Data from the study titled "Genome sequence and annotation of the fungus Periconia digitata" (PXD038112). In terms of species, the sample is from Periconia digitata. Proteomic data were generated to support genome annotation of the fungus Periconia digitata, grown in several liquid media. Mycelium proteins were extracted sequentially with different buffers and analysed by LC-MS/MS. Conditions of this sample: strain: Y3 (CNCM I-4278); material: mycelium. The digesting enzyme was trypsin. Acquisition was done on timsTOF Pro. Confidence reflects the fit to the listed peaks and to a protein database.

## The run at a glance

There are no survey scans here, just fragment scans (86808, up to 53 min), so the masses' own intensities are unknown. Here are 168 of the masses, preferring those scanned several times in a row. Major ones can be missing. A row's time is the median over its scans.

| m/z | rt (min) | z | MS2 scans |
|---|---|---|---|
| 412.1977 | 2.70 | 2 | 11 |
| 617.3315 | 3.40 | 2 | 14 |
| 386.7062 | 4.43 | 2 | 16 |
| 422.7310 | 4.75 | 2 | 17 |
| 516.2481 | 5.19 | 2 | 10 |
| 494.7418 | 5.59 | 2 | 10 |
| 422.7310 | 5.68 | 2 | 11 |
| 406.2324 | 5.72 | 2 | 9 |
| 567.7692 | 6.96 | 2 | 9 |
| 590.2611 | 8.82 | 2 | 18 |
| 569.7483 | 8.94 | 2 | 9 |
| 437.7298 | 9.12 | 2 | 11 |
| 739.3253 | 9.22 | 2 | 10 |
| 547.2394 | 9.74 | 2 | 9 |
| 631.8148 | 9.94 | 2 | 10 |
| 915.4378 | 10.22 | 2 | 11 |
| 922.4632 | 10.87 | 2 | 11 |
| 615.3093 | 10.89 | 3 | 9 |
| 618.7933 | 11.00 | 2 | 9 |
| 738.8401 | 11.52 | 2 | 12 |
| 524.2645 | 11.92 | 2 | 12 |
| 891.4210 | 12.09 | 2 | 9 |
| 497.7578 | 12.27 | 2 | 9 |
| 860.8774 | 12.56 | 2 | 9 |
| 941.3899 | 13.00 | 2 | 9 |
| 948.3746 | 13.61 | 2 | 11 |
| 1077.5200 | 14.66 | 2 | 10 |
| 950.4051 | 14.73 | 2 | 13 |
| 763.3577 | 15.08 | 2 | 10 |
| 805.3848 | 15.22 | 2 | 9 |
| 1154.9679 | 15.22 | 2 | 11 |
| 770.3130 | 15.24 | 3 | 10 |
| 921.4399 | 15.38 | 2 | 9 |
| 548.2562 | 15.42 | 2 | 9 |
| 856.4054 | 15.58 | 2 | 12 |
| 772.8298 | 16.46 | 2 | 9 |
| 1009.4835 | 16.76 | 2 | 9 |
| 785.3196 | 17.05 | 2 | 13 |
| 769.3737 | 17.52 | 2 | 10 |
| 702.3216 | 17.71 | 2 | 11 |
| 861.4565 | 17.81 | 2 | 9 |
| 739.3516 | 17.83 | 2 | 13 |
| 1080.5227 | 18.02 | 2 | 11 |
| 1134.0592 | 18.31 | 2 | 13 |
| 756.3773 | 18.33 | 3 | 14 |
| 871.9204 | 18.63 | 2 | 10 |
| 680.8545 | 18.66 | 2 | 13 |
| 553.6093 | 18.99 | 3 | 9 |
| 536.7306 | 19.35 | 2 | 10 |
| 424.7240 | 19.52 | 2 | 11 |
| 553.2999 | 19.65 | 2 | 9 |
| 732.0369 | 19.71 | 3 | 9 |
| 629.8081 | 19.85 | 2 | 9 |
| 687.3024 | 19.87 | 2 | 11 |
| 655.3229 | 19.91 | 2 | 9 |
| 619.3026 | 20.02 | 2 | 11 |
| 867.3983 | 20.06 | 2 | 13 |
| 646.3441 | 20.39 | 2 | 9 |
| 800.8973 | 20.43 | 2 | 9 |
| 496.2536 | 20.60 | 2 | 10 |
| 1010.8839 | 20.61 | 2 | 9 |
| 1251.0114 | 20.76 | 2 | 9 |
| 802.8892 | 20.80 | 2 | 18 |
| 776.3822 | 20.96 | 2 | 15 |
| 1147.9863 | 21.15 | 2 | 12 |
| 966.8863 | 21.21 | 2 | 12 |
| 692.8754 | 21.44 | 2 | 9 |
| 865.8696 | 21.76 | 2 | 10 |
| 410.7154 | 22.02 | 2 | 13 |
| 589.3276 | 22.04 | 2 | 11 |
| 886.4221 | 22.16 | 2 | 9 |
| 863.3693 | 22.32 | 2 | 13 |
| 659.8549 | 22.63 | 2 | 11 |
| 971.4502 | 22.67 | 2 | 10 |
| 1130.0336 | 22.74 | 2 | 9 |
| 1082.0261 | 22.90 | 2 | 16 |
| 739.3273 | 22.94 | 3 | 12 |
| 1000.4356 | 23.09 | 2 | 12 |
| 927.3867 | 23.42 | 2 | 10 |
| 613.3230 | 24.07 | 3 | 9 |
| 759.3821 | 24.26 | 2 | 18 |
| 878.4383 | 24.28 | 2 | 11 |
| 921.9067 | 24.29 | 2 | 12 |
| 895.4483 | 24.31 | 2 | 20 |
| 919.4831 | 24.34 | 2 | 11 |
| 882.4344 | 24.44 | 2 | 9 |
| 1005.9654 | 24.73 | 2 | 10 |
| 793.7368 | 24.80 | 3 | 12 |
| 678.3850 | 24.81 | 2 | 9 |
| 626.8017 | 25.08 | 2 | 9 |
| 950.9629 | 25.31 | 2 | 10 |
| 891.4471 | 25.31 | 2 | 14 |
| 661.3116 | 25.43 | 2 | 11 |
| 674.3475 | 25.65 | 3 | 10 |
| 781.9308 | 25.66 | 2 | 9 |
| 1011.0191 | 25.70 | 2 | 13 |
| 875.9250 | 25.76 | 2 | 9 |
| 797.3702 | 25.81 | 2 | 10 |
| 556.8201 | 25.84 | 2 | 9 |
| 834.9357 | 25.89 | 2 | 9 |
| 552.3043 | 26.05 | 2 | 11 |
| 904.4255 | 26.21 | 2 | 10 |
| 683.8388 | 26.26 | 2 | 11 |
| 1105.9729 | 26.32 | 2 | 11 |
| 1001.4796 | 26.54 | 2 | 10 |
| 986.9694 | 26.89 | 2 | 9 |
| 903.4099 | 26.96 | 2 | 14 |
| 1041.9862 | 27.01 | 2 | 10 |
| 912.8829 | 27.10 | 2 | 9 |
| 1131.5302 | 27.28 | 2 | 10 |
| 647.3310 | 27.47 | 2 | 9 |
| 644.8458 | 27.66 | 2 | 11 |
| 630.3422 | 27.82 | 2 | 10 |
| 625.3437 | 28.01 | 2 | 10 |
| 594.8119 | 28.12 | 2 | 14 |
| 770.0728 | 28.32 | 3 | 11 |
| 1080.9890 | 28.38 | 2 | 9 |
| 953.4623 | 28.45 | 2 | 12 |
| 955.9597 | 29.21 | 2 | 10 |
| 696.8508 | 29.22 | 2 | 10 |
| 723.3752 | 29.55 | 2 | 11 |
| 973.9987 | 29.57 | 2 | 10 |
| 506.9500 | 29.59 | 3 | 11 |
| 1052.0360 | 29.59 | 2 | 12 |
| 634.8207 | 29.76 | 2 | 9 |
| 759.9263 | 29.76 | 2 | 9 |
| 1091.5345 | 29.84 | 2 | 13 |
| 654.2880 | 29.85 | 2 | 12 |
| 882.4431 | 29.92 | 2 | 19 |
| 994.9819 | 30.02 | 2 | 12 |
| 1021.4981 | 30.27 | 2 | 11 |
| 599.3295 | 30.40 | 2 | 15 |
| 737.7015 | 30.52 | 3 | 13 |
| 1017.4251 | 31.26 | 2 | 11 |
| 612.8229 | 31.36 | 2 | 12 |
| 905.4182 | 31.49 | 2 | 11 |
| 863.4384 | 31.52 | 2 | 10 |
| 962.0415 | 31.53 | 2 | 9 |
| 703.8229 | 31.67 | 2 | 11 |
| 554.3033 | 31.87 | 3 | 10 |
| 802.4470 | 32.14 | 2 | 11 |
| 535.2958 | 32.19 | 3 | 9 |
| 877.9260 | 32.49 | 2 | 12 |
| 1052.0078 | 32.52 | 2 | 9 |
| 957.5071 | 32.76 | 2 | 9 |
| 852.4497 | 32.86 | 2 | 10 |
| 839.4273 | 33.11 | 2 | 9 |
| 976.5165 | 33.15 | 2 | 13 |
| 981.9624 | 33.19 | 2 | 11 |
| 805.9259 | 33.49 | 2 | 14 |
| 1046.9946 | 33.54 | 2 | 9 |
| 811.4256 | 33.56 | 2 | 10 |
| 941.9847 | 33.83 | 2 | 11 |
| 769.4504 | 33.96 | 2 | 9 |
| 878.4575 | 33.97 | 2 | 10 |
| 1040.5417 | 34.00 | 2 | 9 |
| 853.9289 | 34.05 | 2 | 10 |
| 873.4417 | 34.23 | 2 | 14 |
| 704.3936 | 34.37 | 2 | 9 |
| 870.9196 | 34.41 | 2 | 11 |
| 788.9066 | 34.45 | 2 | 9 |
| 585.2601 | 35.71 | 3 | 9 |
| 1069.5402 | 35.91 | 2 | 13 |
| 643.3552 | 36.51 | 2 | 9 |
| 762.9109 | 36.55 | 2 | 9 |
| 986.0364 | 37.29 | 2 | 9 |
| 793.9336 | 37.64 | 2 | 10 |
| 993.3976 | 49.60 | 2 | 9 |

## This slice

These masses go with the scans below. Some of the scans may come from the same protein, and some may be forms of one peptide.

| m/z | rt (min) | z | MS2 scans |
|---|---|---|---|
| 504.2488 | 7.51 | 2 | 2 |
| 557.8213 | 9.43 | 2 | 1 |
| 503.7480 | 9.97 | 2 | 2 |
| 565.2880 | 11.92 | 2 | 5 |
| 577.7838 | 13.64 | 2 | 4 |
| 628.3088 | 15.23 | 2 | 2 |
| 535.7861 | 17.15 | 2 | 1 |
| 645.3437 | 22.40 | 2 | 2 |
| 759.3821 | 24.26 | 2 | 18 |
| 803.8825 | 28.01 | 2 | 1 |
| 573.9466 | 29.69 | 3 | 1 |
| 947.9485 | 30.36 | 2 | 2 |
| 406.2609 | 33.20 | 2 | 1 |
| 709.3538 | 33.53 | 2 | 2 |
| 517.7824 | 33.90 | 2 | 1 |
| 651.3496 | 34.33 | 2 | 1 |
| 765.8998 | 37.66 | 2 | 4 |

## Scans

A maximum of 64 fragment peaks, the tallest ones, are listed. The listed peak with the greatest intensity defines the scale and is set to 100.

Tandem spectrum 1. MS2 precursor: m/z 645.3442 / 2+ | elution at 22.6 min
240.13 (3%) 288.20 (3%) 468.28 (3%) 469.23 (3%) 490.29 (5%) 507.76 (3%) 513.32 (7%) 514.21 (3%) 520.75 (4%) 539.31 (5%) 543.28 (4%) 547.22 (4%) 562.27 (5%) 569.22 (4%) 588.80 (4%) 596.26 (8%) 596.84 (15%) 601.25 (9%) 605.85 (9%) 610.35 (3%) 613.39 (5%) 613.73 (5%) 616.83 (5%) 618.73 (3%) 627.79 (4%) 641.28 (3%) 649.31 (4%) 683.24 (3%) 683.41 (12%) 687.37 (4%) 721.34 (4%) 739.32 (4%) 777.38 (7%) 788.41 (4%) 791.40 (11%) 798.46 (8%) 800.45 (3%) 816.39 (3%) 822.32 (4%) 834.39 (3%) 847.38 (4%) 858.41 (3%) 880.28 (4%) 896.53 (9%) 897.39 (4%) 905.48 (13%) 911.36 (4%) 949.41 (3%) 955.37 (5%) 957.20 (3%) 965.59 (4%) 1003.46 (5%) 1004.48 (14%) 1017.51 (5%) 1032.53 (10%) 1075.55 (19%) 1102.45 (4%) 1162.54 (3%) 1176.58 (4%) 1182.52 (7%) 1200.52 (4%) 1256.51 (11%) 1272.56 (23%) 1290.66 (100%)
Match: LTGGYDAVPAVAR - 0.60
From: Aconitate hydratase, mitochondrial (PDIGIT_LOCUS11642, A0A9W4UKW9), if the peptide is right
Fragment matches: 513.32 (y(5)), 683.41 (y(7)), 798.46 (y(8)), 1075.55 (y(11)), 1176.58 (y(12)), 588.80 (y(12)(2+)), 777.38 (b(8))

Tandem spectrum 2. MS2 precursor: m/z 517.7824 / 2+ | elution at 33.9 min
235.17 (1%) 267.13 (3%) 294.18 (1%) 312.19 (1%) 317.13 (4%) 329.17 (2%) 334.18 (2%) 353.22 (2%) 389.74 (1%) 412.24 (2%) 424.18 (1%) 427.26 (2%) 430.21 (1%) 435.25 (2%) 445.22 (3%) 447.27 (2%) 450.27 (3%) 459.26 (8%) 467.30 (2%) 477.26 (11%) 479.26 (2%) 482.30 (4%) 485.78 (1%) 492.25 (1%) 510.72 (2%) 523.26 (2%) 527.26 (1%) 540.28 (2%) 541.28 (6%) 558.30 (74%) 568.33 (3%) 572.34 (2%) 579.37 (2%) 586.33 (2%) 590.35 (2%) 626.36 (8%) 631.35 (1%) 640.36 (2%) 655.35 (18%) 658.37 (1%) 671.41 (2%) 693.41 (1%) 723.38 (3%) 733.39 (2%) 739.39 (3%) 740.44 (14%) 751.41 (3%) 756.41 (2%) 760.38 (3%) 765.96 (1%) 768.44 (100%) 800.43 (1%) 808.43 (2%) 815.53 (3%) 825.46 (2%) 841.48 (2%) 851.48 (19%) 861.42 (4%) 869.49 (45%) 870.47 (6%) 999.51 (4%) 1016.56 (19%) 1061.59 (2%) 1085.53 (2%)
Match: KQGMLPLTF - 0.98
From: Aconitate hydratase, mitochondrial (PDIGIT_LOCUS11642, A0A9W4UKW9)
Fragment matches: 267.13 (y(2)), 477.26 (y(4)), 590.35 (y(5)), 445.22 (b(4)), 558.30 (b(5)), 655.35 (b(6)), 768.44 (b(7)), 869.49 (b(8)), 435.25 (b(8)(2+)), 459.26 (y(4)-H2O), 572.34 (y(5)-H2O), 540.28 (b(5)-H2O), 541.28 (b(5)-NH3), 751.41 (b(7)-NH3), 851.48 (b(8)-H2O), 740.44 (a(7)), 317.13 (internal QGM), 430.21 (internal QGML)

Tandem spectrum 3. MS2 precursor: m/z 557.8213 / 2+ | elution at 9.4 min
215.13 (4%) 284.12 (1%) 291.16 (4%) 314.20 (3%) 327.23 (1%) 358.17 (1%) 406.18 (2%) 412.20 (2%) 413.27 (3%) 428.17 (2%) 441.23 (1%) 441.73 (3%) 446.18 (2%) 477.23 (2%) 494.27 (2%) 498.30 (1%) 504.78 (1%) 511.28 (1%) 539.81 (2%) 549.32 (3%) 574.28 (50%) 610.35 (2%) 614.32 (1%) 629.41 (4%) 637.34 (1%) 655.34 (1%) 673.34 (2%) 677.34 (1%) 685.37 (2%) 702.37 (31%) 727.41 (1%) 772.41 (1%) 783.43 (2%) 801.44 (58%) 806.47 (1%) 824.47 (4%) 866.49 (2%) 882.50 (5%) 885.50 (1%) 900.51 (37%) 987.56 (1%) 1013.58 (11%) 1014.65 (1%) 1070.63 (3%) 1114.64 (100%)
Match: TLVVKPADGSK - 0.99
From: Aconitate hydratase, mitochondrial (PDIGIT_LOCUS11642, A0A9W4UKW9)
Fragment matches: 291.16 (y(3)), 406.18 (y(4)), 477.23 (y(5)), 574.28 (y(6)), 702.37 (y(7)), 801.44 (y(8)), 900.51 (y(9)), 1013.58 (y(10)), 215.13 (b(2)), 314.20 (b(3)), 413.27 (b(4)), 824.47 (b(8)), 783.43 (y(8)-H2O), 882.50 (y(9)-H2O), 498.30 (y(10)-H2O(2+)), 806.47 (b(8)-H2O), 549.32 (prec-NH3(2+)), 1114.64 (prec), 284.12 (internal PAD), 428.17 (internal PADGS)

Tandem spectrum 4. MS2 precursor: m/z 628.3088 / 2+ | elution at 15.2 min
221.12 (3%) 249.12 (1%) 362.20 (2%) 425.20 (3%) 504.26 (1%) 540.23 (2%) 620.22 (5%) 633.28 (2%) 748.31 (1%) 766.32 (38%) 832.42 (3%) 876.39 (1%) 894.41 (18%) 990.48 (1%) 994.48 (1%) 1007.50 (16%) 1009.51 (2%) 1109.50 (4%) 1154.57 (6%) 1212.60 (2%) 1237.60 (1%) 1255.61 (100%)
Match: TFIKPEDYDK - 0.99
From: Aconitate hydratase, mitochondrial (PDIGIT_LOCUS11642, A0A9W4UKW9)
Fragment matches: 425.20 (y(3)), 540.23 (y(4)), 766.32 (y(6)), 894.41 (y(7)), 1007.50 (y(8)), 504.26 (y(8)(2+)), 1154.57 (y(9)), 249.12 (b(2)), 362.20 (b(3)), 994.48 (b(8)), 1109.50 (b(9)), 748.31 (y(6)-H2O), 876.39 (y(7)-H2O), 990.48 (y(8)-NH3), 221.12 (a(2)), 1255.61 (prec), 620.22 (internal PEDYD)

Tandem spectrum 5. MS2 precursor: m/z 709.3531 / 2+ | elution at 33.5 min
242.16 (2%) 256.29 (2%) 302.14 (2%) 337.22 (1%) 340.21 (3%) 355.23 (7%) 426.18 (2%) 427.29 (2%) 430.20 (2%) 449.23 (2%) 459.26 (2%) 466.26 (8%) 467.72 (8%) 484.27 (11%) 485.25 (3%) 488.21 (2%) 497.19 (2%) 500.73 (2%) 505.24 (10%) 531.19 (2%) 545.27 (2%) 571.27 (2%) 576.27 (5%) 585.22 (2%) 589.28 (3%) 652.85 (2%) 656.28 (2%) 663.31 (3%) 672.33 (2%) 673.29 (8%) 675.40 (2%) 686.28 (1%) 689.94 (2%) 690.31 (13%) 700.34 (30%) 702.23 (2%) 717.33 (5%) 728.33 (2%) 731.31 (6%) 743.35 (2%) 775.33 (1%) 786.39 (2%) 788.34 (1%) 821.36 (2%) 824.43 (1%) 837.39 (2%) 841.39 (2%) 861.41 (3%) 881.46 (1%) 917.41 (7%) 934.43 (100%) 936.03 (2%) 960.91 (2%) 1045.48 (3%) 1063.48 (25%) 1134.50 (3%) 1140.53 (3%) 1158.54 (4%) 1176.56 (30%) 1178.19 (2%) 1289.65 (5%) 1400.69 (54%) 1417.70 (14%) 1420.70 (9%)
Match: QILEPFNAWDGK - 0.99
From: Aconitate hydratase, mitochondrial (PDIGIT_LOCUS11642, A0A9W4UKW9)
Fragment matches: 505.24 (y(4)), 576.27 (y(5)), 690.31 (y(6)), 837.39 (y(7)), 934.43 (y(8)), 467.72 (y(8)(2+)), 1063.48 (y(9)), 1176.56 (y(10)), 1289.65 (y(11)), 355.23 (b(3)), 484.27 (b(4)), 488.21 (y(4)-NH3), 673.29 (y(6)-NH3), 917.41 (y(8)-NH3), 1045.48 (y(9)-H2O), 1158.54 (y(10)-H2O), 337.22 (b(3)-H2O), 466.26 (b(4)-H2O), 824.43 (b(7)-H2O), 700.34 (prec-H2O(2+)), 1417.70 (prec), 731.31 (internal PFNAWD)

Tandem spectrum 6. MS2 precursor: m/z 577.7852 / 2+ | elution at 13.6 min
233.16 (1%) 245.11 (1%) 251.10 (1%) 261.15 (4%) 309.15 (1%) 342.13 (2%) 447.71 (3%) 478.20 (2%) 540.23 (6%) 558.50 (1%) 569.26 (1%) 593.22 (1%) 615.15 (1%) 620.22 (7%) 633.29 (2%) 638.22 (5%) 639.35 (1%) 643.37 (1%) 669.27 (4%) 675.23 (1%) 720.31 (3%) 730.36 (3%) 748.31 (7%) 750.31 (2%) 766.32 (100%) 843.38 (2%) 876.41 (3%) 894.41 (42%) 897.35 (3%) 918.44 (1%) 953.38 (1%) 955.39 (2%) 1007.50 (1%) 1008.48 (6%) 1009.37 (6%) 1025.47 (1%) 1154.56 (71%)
Compared with scan 4, the neutral mass is about 101.05 Da lighter. Shared peaks include scan 4's y(4), y(6), y(7) and y(8). Shifted by that mass: scan 4's b(3) to 261.15 (b(2) here).
Match: FIKPEDYDK - 0.99
From: Aconitate hydratase, mitochondrial (PDIGIT_LOCUS11642, A0A9W4UKW9)
Fragment matches: 540.23 (y(4)), 669.27 (y(5)), 766.32 (y(6)), 894.41 (y(7)), 447.71 (y(7)(2+)), 1007.50 (y(8)), 261.15 (b(2)), 730.36 (b(6)), 245.11 (y(2)-NH3), 748.31 (y(6)-H2O), 876.41 (b(7)-NH3), 233.16 (a(2)), 342.13 (internal PED), 620.22 (internal PEDYD)

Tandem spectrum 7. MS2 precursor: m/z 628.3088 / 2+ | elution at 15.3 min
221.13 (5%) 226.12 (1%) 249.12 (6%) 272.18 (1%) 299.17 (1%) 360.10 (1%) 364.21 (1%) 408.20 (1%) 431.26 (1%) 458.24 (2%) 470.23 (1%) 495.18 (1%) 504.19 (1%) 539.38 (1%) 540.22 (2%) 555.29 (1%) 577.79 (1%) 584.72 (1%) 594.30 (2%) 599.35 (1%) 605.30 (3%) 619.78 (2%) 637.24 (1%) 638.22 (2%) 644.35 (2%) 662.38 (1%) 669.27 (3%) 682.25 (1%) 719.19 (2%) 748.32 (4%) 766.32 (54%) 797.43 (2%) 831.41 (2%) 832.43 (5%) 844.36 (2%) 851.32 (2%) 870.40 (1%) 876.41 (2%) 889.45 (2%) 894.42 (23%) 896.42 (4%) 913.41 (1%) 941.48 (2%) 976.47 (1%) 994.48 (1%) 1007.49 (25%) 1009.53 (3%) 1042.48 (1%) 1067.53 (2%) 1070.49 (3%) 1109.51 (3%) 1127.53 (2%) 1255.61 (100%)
Same precursor as scan 4 and at about the same time. Recurring here: scan 4's b(2), b(8), b(9), y(4), y(6), y(7) and y(8).
Match: TFIKPEDYDK - 0.99
From: Aconitate hydratase, mitochondrial (PDIGIT_LOCUS11642, A0A9W4UKW9)
Fragment matches: 540.22 (y(4)), 669.27 (y(5)), 766.32 (y(6)), 894.42 (y(7)), 1007.49 (y(8)), 577.79 (y(9)(2+)), 249.12 (b(2)), 831.41 (b(7)), 994.48 (b(8)), 1109.51 (b(9)), 748.32 (y(6)-H2O), 876.41 (y(7)-H2O), 976.47 (b(8)-H2O), 221.13 (a(2)), 1255.61 (prec)

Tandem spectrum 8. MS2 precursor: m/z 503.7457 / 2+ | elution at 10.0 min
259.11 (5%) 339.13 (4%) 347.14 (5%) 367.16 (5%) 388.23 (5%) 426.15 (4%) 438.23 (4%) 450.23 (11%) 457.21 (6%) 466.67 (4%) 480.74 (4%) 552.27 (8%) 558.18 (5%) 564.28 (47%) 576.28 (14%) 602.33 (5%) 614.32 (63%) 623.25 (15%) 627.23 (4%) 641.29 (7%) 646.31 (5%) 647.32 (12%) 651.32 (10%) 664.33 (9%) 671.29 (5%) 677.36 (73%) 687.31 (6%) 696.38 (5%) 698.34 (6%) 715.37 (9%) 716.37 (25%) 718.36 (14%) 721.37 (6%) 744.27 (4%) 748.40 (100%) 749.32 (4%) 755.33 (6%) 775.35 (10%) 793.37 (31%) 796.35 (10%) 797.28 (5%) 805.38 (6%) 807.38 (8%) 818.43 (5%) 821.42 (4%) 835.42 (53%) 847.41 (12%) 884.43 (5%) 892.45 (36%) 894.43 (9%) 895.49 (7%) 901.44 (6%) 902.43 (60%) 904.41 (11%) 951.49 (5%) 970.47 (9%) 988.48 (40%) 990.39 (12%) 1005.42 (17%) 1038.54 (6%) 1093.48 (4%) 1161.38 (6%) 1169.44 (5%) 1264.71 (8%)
Match: NGSALNTMAK - 0.99
From: Aconitate hydratase, mitochondrial (PDIGIT_LOCUS11642, A0A9W4UKW9)
Fragment matches: 450.23 (y(4)), 564.28 (y(5)), 677.36 (y(6)), 748.40 (y(7)), 835.42 (y(8)), 892.45 (y(9)), 347.14 (internal NTM)

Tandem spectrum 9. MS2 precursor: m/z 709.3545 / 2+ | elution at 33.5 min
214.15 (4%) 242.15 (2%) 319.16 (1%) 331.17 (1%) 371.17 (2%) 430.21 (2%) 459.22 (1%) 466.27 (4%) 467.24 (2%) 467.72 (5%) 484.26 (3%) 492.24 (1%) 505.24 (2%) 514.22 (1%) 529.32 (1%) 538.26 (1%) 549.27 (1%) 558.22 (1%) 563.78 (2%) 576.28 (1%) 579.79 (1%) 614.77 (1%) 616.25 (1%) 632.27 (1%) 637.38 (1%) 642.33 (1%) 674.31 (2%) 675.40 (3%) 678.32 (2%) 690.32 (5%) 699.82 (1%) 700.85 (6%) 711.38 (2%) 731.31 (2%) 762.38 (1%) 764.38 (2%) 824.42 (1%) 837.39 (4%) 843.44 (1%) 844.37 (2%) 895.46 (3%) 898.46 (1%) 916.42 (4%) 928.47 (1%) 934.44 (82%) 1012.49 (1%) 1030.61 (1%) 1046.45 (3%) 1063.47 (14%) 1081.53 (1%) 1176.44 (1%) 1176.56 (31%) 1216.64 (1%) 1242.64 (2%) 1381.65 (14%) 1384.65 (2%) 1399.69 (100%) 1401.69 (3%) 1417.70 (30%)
Same precursor as scan 5 and at about the same time. Shared peaks include that scan's y(4), y(5), y(6), y(7), y(8), y(8)(2+), y(9) and y(10).
Match: QILEPFNAWDGK - 0.99
From: Aconitate hydratase, mitochondrial (PDIGIT_LOCUS11642, A0A9W4UKW9)
Fragment matches: 319.16 (y(3)), 505.24 (y(4)), 576.28 (y(5)), 690.32 (y(6)), 837.39 (y(7)), 934.44 (y(8)), 467.72 (y(8)(2+)), 1063.47 (y(9)), 1176.56 (y(10)), 242.15 (b(2)), 916.42 (y(8)-H2O), 459.22 (y(8)-NH3(2+)), 1046.45 (y(9)-NH3), 579.79 (y(10)-H2O(2+)), 466.27 (b(4)-H2O), 467.24 (b(4)-NH3), 711.38 (b(6)-NH3), 824.42 (b(7)-H2O), 895.46 (b(8)-H2O), 1081.53 (b(9)-H2O), 214.15 (a(2)), 700.85 (prec-NH3(2+)), 1417.70 (prec), 430.21 (internal PFNA), 731.31 (internal PFNAWD)

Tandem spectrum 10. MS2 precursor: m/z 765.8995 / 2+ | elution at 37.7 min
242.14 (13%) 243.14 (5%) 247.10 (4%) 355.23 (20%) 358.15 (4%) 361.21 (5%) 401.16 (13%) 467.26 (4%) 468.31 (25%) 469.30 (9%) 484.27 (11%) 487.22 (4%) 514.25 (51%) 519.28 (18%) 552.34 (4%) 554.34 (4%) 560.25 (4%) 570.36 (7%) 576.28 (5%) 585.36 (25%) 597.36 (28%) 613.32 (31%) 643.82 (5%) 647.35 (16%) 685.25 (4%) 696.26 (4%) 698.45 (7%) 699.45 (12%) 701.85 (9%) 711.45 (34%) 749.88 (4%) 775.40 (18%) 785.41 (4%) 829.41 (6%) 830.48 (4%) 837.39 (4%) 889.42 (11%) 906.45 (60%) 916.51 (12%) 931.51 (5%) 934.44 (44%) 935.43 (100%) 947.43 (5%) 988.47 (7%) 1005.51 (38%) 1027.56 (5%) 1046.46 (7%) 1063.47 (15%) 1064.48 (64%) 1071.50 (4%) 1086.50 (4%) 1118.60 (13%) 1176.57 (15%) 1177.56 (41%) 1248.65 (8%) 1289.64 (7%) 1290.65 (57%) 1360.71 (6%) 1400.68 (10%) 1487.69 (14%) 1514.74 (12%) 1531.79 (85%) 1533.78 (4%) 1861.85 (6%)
Compared with scan 9, this peptide measures about 113.09 Da heavier. Recurring here: that scan's y(5), y(7), y(8), y(9) and y(10).
Match: LQILEPFNAWDGK - 0.99
From: Aconitate hydratase, mitochondrial (PDIGIT_LOCUS11642, A0A9W4UKW9)
Fragment matches: 576.28 (y(5)), 837.39 (y(7)), 934.44 (y(8)), 1063.47 (y(9)), 1176.57 (y(10)), 1289.64 (y(11)), 242.14 (b(2)), 355.23 (b(3)), 468.31 (b(4)), 597.36 (b(5)), 487.22 (y(4)-H2O), 1046.46 (y(9)-NH3), 1400.68 (y(12)-NH3)

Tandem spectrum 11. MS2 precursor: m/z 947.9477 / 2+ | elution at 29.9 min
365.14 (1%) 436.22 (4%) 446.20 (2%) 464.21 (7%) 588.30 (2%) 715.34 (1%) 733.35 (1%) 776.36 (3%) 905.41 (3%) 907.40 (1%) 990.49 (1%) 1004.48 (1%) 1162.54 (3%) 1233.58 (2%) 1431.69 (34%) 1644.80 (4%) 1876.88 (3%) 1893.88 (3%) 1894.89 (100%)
Match: SYGGVPTASAVEGMNLADR - 0.99
From: AB hydrolase-1 domain-containing protein (PDIGIT_LOCUS10926, A0A9W4UMY5)
Fragment matches: 588.30 (y(5)), 776.36 (y(7)), 905.41 (y(8)), 1004.48 (y(9)), 1162.54 (y(11)), 1233.58 (y(12)), 1431.69 (y(14)), 1644.80 (y(17)), 365.14 (b(4)), 464.21 (b(5)), 733.35 (b(8)), 990.49 (b(11)), 446.20 (b(5)-H2O), 715.34 (b(8)-H2O), 436.22 (a(5)), 1894.89 (prec)

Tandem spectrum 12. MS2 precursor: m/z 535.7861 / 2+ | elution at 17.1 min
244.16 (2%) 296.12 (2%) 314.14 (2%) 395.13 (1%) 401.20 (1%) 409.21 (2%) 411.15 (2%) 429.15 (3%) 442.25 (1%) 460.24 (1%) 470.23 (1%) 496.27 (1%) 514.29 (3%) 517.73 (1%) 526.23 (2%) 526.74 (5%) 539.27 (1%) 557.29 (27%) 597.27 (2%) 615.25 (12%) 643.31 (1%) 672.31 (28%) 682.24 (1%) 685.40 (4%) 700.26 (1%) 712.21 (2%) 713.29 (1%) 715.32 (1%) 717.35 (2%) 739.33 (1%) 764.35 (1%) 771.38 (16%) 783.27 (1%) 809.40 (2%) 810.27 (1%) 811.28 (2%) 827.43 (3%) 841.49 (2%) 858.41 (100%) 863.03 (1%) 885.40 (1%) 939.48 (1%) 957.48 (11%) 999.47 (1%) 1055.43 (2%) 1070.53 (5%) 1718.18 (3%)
Match: LVSVDPTDPK - 0.99
From: AB hydrolase-1 domain-containing protein (PDIGIT_LOCUS10926, A0A9W4UMY5)
Fragment matches: 460.24 (y(4)), 557.29 (y(5)), 672.31 (y(6)), 771.38 (y(7)), 858.41 (y(8)), 957.48 (y(9)), 514.29 (b(5)), 539.27 (y(5)-H2O), 939.48 (y(9)-H2O), 470.23 (y(9)-H2O(2+)), 496.27 (b(5)-H2O), 809.40 (b(8)-H2O), 401.20 (internal VSVD)

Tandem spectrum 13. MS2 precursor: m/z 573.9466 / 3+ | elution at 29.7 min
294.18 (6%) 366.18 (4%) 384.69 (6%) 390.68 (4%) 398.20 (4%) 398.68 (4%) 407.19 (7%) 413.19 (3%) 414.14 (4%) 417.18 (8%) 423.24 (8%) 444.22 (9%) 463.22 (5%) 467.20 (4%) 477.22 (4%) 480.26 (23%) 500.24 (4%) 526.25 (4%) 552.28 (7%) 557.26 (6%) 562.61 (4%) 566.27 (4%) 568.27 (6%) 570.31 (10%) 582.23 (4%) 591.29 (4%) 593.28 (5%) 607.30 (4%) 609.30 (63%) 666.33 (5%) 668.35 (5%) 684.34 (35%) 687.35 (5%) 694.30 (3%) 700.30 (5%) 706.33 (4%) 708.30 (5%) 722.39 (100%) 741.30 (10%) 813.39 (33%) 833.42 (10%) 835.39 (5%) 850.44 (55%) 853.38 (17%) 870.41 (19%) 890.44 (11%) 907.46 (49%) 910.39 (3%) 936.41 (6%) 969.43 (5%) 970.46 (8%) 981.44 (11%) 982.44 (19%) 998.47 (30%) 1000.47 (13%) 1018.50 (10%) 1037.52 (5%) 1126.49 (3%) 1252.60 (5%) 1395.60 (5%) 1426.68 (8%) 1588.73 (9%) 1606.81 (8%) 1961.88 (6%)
Match: LAHTFNEGQIEWFK - 0.99
From: Aconitate hydratase, mitochondrial (PDIGIT_LOCUS11642, A0A9W4UKW9)
Fragment matches: 294.18 (y(2)), 480.26 (y(3)), 609.30 (y(4)), 722.39 (y(5)), 850.44 (y(6)), 907.46 (y(7)), 423.24 (b(4)), 570.31 (b(5)), 684.34 (b(6)), 813.39 (b(7)), 407.19 (b(7)(2+)), 870.41 (b(8)), 998.47 (b(9)), 1426.68 (b(12)), 591.29 (y(4)-H2O), 833.42 (y(6)-NH3), 890.44 (y(7)-NH3), 1018.50 (y(8)-H2O), 1588.73 (y(13)-H2O), 666.33 (b(6)-H2O), 398.20 (b(7)-H2O(2+)), 398.68 (b(7)-NH3(2+)), 853.38 (b(8)-NH3), 981.44 (b(9)-NH3), 970.46 (a(9)), 568.27 (prec-NH3(3+))

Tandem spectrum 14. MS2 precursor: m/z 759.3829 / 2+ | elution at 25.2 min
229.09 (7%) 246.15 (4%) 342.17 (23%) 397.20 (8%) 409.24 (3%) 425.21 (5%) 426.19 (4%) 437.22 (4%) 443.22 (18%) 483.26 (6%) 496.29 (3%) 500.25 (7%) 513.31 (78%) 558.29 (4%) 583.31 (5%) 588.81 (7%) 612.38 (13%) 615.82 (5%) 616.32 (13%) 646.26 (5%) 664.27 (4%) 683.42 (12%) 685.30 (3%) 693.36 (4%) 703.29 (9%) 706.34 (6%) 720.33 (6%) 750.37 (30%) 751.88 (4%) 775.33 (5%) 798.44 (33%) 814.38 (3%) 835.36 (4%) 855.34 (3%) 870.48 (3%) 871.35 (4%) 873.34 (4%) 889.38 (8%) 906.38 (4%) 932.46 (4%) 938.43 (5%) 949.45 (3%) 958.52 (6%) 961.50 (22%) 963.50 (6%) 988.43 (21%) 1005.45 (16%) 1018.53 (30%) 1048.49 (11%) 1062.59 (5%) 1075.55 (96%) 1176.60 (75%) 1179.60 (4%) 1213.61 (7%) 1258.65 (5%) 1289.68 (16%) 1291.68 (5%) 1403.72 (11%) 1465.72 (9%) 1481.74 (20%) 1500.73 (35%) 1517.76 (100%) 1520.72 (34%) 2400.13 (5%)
Match: NNLTGGYDAVPAVAR - 0.99
From: Aconitate hydratase, mitochondrial (PDIGIT_LOCUS11642, A0A9W4UKW9)
Fragment matches: 246.15 (y(2)), 513.31 (y(5)), 612.38 (y(6)), 683.42 (y(7)), 798.44 (y(8)), 961.50 (y(9)), 1018.53 (y(10)), 1075.55 (y(11)), 1176.60 (y(12)), 588.81 (y(12)(2+)), 1289.68 (y(13)), 1403.72 (y(14)), 229.09 (b(2)), 342.17 (b(3)), 443.22 (b(4)), 500.25 (b(5)), 720.33 (b(7)), 835.36 (b(8)), 906.38 (b(9)), 1005.45 (b(10)), 496.29 (y(5)-NH3), 693.36 (y(14)-H2O(2+)), 425.21 (b(4)-H2O), 426.19 (b(4)-NH3), 703.29 (b(7)-NH3), 889.38 (b(9)-NH3), 988.43 (b(10)-NH3), 750.37 (prec-H2O(2+)), 1517.76 (prec)

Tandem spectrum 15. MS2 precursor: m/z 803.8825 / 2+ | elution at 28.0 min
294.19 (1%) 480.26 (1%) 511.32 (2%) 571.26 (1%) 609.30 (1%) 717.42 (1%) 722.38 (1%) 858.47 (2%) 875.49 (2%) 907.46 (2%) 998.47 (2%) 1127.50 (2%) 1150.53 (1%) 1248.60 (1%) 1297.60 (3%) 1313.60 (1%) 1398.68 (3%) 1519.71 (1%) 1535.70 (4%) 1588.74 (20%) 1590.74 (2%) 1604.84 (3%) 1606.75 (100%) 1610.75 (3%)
Relative to scan 13, this peptide measures about 113.07 Da lighter. Recurring here: that scan's y(3), y(4), y(5) and y(7). Shifted by that mass: that scan's b(12) to 1313.60 (b(11) here).
Match: AHTFNEGQIEWFK - 0.90
From: Aconitate hydratase, mitochondrial (PDIGIT_LOCUS11642, A0A9W4UKW9)
Fragment matches: 294.19 (y(2)), 480.26 (y(3)), 609.30 (y(4)), 722.38 (y(5)), 907.46 (y(7)), 1150.53 (y(9)), 1297.60 (y(10)), 1398.68 (y(11)), 1535.70 (y(12)), 571.26 (b(5)), 998.47 (b(9)), 1127.50 (b(10)), 1313.60 (b(11)), 1606.75 (prec)

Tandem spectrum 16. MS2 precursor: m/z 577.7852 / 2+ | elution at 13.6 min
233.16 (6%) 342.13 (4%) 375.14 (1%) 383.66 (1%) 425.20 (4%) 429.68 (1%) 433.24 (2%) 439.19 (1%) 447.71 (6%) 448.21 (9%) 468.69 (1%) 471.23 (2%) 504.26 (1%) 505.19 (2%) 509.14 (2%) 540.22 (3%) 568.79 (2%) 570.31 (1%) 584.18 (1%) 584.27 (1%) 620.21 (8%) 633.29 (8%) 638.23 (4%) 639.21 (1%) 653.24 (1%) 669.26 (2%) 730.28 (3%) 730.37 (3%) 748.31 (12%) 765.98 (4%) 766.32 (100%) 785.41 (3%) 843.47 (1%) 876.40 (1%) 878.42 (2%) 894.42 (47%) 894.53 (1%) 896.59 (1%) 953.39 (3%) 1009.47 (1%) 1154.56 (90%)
Same precursor as scan 6 and at about the same time. Recurring here: scan 6's b(6), y(4), y(5), y(6), y(7) and y(7)(2+).
Match: FIKPEDYDK - 0.99
From: Aconitate hydratase, mitochondrial (PDIGIT_LOCUS11642, A0A9W4UKW9)
Fragment matches: 425.20 (y(3)), 540.22 (y(4)), 669.26 (y(5)), 766.32 (y(6)), 383.66 (y(6)(2+)), 894.42 (y(7)), 447.71 (y(7)(2+)), 504.26 (y(8)(2+)), 730.37 (b(6)), 748.31 (y(6)-H2O), 375.14 (y(6)-NH3(2+)), 439.19 (y(7)-NH3(2+)), 876.40 (b(7)-NH3), 233.16 (a(2)), 568.79 (prec-H2O(2+)), 1154.56 (prec), 342.13 (internal PED), 505.19 (internal PEDY), 620.21 (internal PEDYD)

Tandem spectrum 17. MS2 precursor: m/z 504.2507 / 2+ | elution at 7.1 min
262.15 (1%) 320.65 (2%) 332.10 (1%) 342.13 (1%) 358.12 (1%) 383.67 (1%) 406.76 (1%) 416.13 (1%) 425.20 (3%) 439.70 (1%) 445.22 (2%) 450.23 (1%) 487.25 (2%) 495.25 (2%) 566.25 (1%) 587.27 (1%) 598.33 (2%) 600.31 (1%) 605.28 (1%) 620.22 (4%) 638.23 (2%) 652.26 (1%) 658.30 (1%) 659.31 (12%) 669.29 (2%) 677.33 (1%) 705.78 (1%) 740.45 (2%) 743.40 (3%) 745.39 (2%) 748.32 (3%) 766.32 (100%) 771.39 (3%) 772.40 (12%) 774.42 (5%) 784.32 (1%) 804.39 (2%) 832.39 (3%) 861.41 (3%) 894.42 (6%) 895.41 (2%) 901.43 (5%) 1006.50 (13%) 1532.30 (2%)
Compared with scan 16, the neutral mass is about 147.07 Da lighter. Recurring here: that scan's y(3), y(6), y(6)(2+) and y(7).
Match: IKPEDYDK - 0.90
From: Aconitate hydratase, mitochondrial (PDIGIT_LOCUS11642, A0A9W4UKW9)
Fragment matches: 425.20 (y(3)), 766.32 (y(6)), 383.67 (y(6)(2+)), 894.42 (y(7)), 861.41 (b(7)), 652.26 (y(5)-NH3), 748.32 (y(6)-H2O), 495.25 (prec-H2O(2+))

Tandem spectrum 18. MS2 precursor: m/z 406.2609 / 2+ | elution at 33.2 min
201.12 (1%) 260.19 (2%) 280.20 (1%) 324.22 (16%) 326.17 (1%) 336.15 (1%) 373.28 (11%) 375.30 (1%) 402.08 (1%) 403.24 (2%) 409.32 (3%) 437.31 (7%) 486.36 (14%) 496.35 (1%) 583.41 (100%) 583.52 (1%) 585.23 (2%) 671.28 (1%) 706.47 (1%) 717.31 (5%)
Match: DLPILIK - 0.80
From: Aconitate hydratase, mitochondrial (PDIGIT_LOCUS11642, A0A9W4UKW9), if the peptide is right
Fragment matches: 373.28 (y(3)), 486.36 (y(4)), 583.41 (y(5)), 326.17 (b(3)), 201.12 (a(2)), 437.31 (internal LPIL)

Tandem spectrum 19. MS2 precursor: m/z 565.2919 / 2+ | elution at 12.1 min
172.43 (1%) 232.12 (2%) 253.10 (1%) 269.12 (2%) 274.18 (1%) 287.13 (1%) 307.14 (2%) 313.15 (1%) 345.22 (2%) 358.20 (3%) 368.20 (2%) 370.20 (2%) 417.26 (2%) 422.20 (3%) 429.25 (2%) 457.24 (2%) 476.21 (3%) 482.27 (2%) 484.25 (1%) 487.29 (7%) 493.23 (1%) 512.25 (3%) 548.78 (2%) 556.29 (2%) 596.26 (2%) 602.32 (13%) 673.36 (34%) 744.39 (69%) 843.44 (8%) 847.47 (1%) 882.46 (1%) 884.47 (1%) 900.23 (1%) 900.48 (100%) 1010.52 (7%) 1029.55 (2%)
Match: TQGVAADAAAVR - 0.99
From: AB hydrolase-1 domain-containing protein (PDIGIT_LOCUS10926, A0A9W4UMY5)
Fragment matches: 274.18 (y(2)), 345.22 (y(3)), 487.29 (y(5)), 602.32 (y(6)), 673.36 (y(7)), 744.39 (y(8)), 900.48 (y(10)), 287.13 (b(3)), 457.24 (b(5)), 882.46 (y(10)-H2O), 1010.52 (y(11)-H2O), 269.12 (b(3)-H2O), 556.29 (prec-H2O(2+))

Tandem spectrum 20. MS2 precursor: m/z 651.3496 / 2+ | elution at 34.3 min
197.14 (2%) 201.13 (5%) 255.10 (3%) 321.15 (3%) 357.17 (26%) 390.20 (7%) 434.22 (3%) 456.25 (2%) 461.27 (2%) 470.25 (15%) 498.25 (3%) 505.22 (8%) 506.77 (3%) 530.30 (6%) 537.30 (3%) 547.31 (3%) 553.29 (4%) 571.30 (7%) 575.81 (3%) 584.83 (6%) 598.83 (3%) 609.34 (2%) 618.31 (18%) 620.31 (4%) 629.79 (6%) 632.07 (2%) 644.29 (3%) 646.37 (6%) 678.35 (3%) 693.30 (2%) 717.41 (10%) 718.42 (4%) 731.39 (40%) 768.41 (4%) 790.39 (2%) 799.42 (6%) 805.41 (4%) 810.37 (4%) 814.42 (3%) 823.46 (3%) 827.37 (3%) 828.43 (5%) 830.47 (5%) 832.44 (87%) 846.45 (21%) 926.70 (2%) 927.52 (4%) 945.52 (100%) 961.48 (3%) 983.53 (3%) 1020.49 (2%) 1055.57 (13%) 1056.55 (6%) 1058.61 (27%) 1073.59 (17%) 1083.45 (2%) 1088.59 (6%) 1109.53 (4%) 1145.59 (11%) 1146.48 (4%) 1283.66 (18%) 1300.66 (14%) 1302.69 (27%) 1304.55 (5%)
Match: DQLVEAVLSEAK - 0.99
From: Uncharacterized protein (PDIGIT_LOCUS8131, A0A9W4UFL8)
Fragment matches: 434.22 (y(4)), 547.31 (y(5)), 646.37 (y(6)), 717.41 (y(7)), 846.45 (y(8)), 945.52 (y(9)), 1058.61 (y(10)), 357.17 (b(3)), 456.25 (b(4)), 828.43 (y(8)-H2O), 927.52 (y(9)-H2O), 584.83 (y(11)-H2O(2+))

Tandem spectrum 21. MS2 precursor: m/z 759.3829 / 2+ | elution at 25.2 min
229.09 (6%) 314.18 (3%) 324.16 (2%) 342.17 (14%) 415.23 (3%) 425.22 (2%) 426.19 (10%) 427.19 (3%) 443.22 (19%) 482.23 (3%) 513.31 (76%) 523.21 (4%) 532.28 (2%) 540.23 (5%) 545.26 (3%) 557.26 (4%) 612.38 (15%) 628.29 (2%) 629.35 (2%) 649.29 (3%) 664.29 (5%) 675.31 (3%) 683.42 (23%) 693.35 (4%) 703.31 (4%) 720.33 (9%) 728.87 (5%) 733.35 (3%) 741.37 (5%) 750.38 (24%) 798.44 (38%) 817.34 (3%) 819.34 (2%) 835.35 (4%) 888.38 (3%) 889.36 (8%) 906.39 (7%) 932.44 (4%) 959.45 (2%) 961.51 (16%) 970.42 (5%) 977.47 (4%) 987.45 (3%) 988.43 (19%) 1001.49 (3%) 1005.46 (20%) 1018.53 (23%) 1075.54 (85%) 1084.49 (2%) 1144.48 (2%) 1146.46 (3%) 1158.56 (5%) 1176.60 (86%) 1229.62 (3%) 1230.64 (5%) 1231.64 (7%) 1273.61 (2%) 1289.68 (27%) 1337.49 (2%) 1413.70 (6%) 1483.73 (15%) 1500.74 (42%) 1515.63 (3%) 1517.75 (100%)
The same precursor as scan 14 and at about the same time. Shared peaks include that scan's y(6), y(7), y(8), y(9), y(10), y(11), y(12) and y(13).
Match: NNLTGGYDAVPAVAR - 0.99
From: Aconitate hydratase, mitochondrial (PDIGIT_LOCUS11642, A0A9W4UKW9)
Fragment matches: 513.31 (y(5)), 612.38 (y(6)), 683.42 (y(7)), 798.44 (y(8)), 961.51 (y(9)), 1018.53 (y(10)), 1075.54 (y(11)), 1176.60 (y(12)), 1289.68 (y(13)), 229.09 (b(2)), 342.17 (b(3)), 443.22 (b(4)), 557.26 (b(6)), 720.33 (b(7)), 835.35 (b(8)), 906.39 (b(9)), 1005.46 (b(10)), 1001.49 (y(10)-NH3), 1158.56 (y(12)-H2O), 693.35 (y(14)-H2O(2+)), 324.16 (b(3)-H2O), 426.19 (b(4)-NH3), 482.23 (b(5)-H2O), 540.23 (b(6)-NH3), 703.31 (b(7)-NH3), 817.34 (b(8)-H2O), 888.38 (b(9)-H2O), 889.36 (b(9)-NH3), 987.45 (b(10)-H2O), 988.43 (b(10)-NH3), 1084.49 (b(11)-H2O), 314.18 (a(3)), 415.23 (a(4)), 977.47 (a(10)), 750.38 (prec-H2O(2+)), 1517.75 (prec)

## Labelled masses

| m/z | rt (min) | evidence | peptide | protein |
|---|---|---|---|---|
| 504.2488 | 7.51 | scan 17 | IKPEDYDK | Aconitate hydratase, mitochondrial (A0A9W4UKW9) |
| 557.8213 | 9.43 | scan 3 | TLVVKPADGSK | Aconitate hydratase, mitochondrial (A0A9W4UKW9) |
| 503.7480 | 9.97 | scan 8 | NGSALNTMAK | Aconitate hydratase, mitochondrial (A0A9W4UKW9) |
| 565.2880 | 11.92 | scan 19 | TQGVAADAAAVR | AB hydrolase-1 domain-containing protein (A0A9W4UMY5) |
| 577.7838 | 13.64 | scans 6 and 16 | FIKPEDYDK | Aconitate hydratase, mitochondrial (A0A9W4UKW9) |
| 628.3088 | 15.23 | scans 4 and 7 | TFIKPEDYDK | Aconitate hydratase, mitochondrial (A0A9W4UKW9) |
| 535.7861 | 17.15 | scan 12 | LVSVDPTDPK | AB hydrolase-1 domain-containing protein (A0A9W4UMY5) |
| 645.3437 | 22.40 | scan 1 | LTGGYDAVPAVAR (uncertain) | Aconitate hydratase, mitochondrial (A0A9W4UKW9), if the peptide is right |
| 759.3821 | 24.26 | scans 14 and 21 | NNLTGGYDAVPAVAR | Aconitate hydratase, mitochondrial (A0A9W4UKW9) |
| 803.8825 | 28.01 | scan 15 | AHTFNEGQIEWFK | Aconitate hydratase, mitochondrial (A0A9W4UKW9) |
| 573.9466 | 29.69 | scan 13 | LAHTFNEGQIEWFK | Aconitate hydratase, mitochondrial (A0A9W4UKW9) |
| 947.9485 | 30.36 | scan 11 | SYGGVPTASAVEGMNLADR | AB hydrolase-1 domain-containing protein (A0A9W4UMY5) |
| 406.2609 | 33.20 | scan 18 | DLPILIK (uncertain) | Aconitate hydratase, mitochondrial (A0A9W4UKW9), if the peptide is right |
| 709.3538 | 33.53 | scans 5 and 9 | QILEPFNAWDGK | Aconitate hydratase, mitochondrial (A0A9W4UKW9) |
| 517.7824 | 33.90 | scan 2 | KQGMLPLTF | Aconitate hydratase, mitochondrial (A0A9W4UKW9) |
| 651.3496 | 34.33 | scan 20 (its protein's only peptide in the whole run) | DQLVEAVLSEAK | Uncharacterized protein (A0A9W4UFL8) (rests on one peptide) |
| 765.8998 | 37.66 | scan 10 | LQILEPFNAWDGK | Aconitate hydratase, mitochondrial (A0A9W4UKW9) |

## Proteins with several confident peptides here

- Scans 2, 3, 4, 5, 6, 7, 8, 9, 10, 13, 14, 15, 16, 17 and 21: 11 peptides of Aconitate hydratase, mitochondrial (PDIGIT_LOCUS11642, A0A9W4UKW9). These scans cover residues 565-577, 634-648, 701-717, 738-748 and 754-777 of its 779 residues. Scans 1 and 18 may belong here too.
- Scans 11, 12 and 19: 3 peptides of AB hydrolase-1 domain-containing protein (PDIGIT_LOCUS10926, A0A9W4UMY5). These scans cover residues 59-80 and 99-117 of its 267 residues.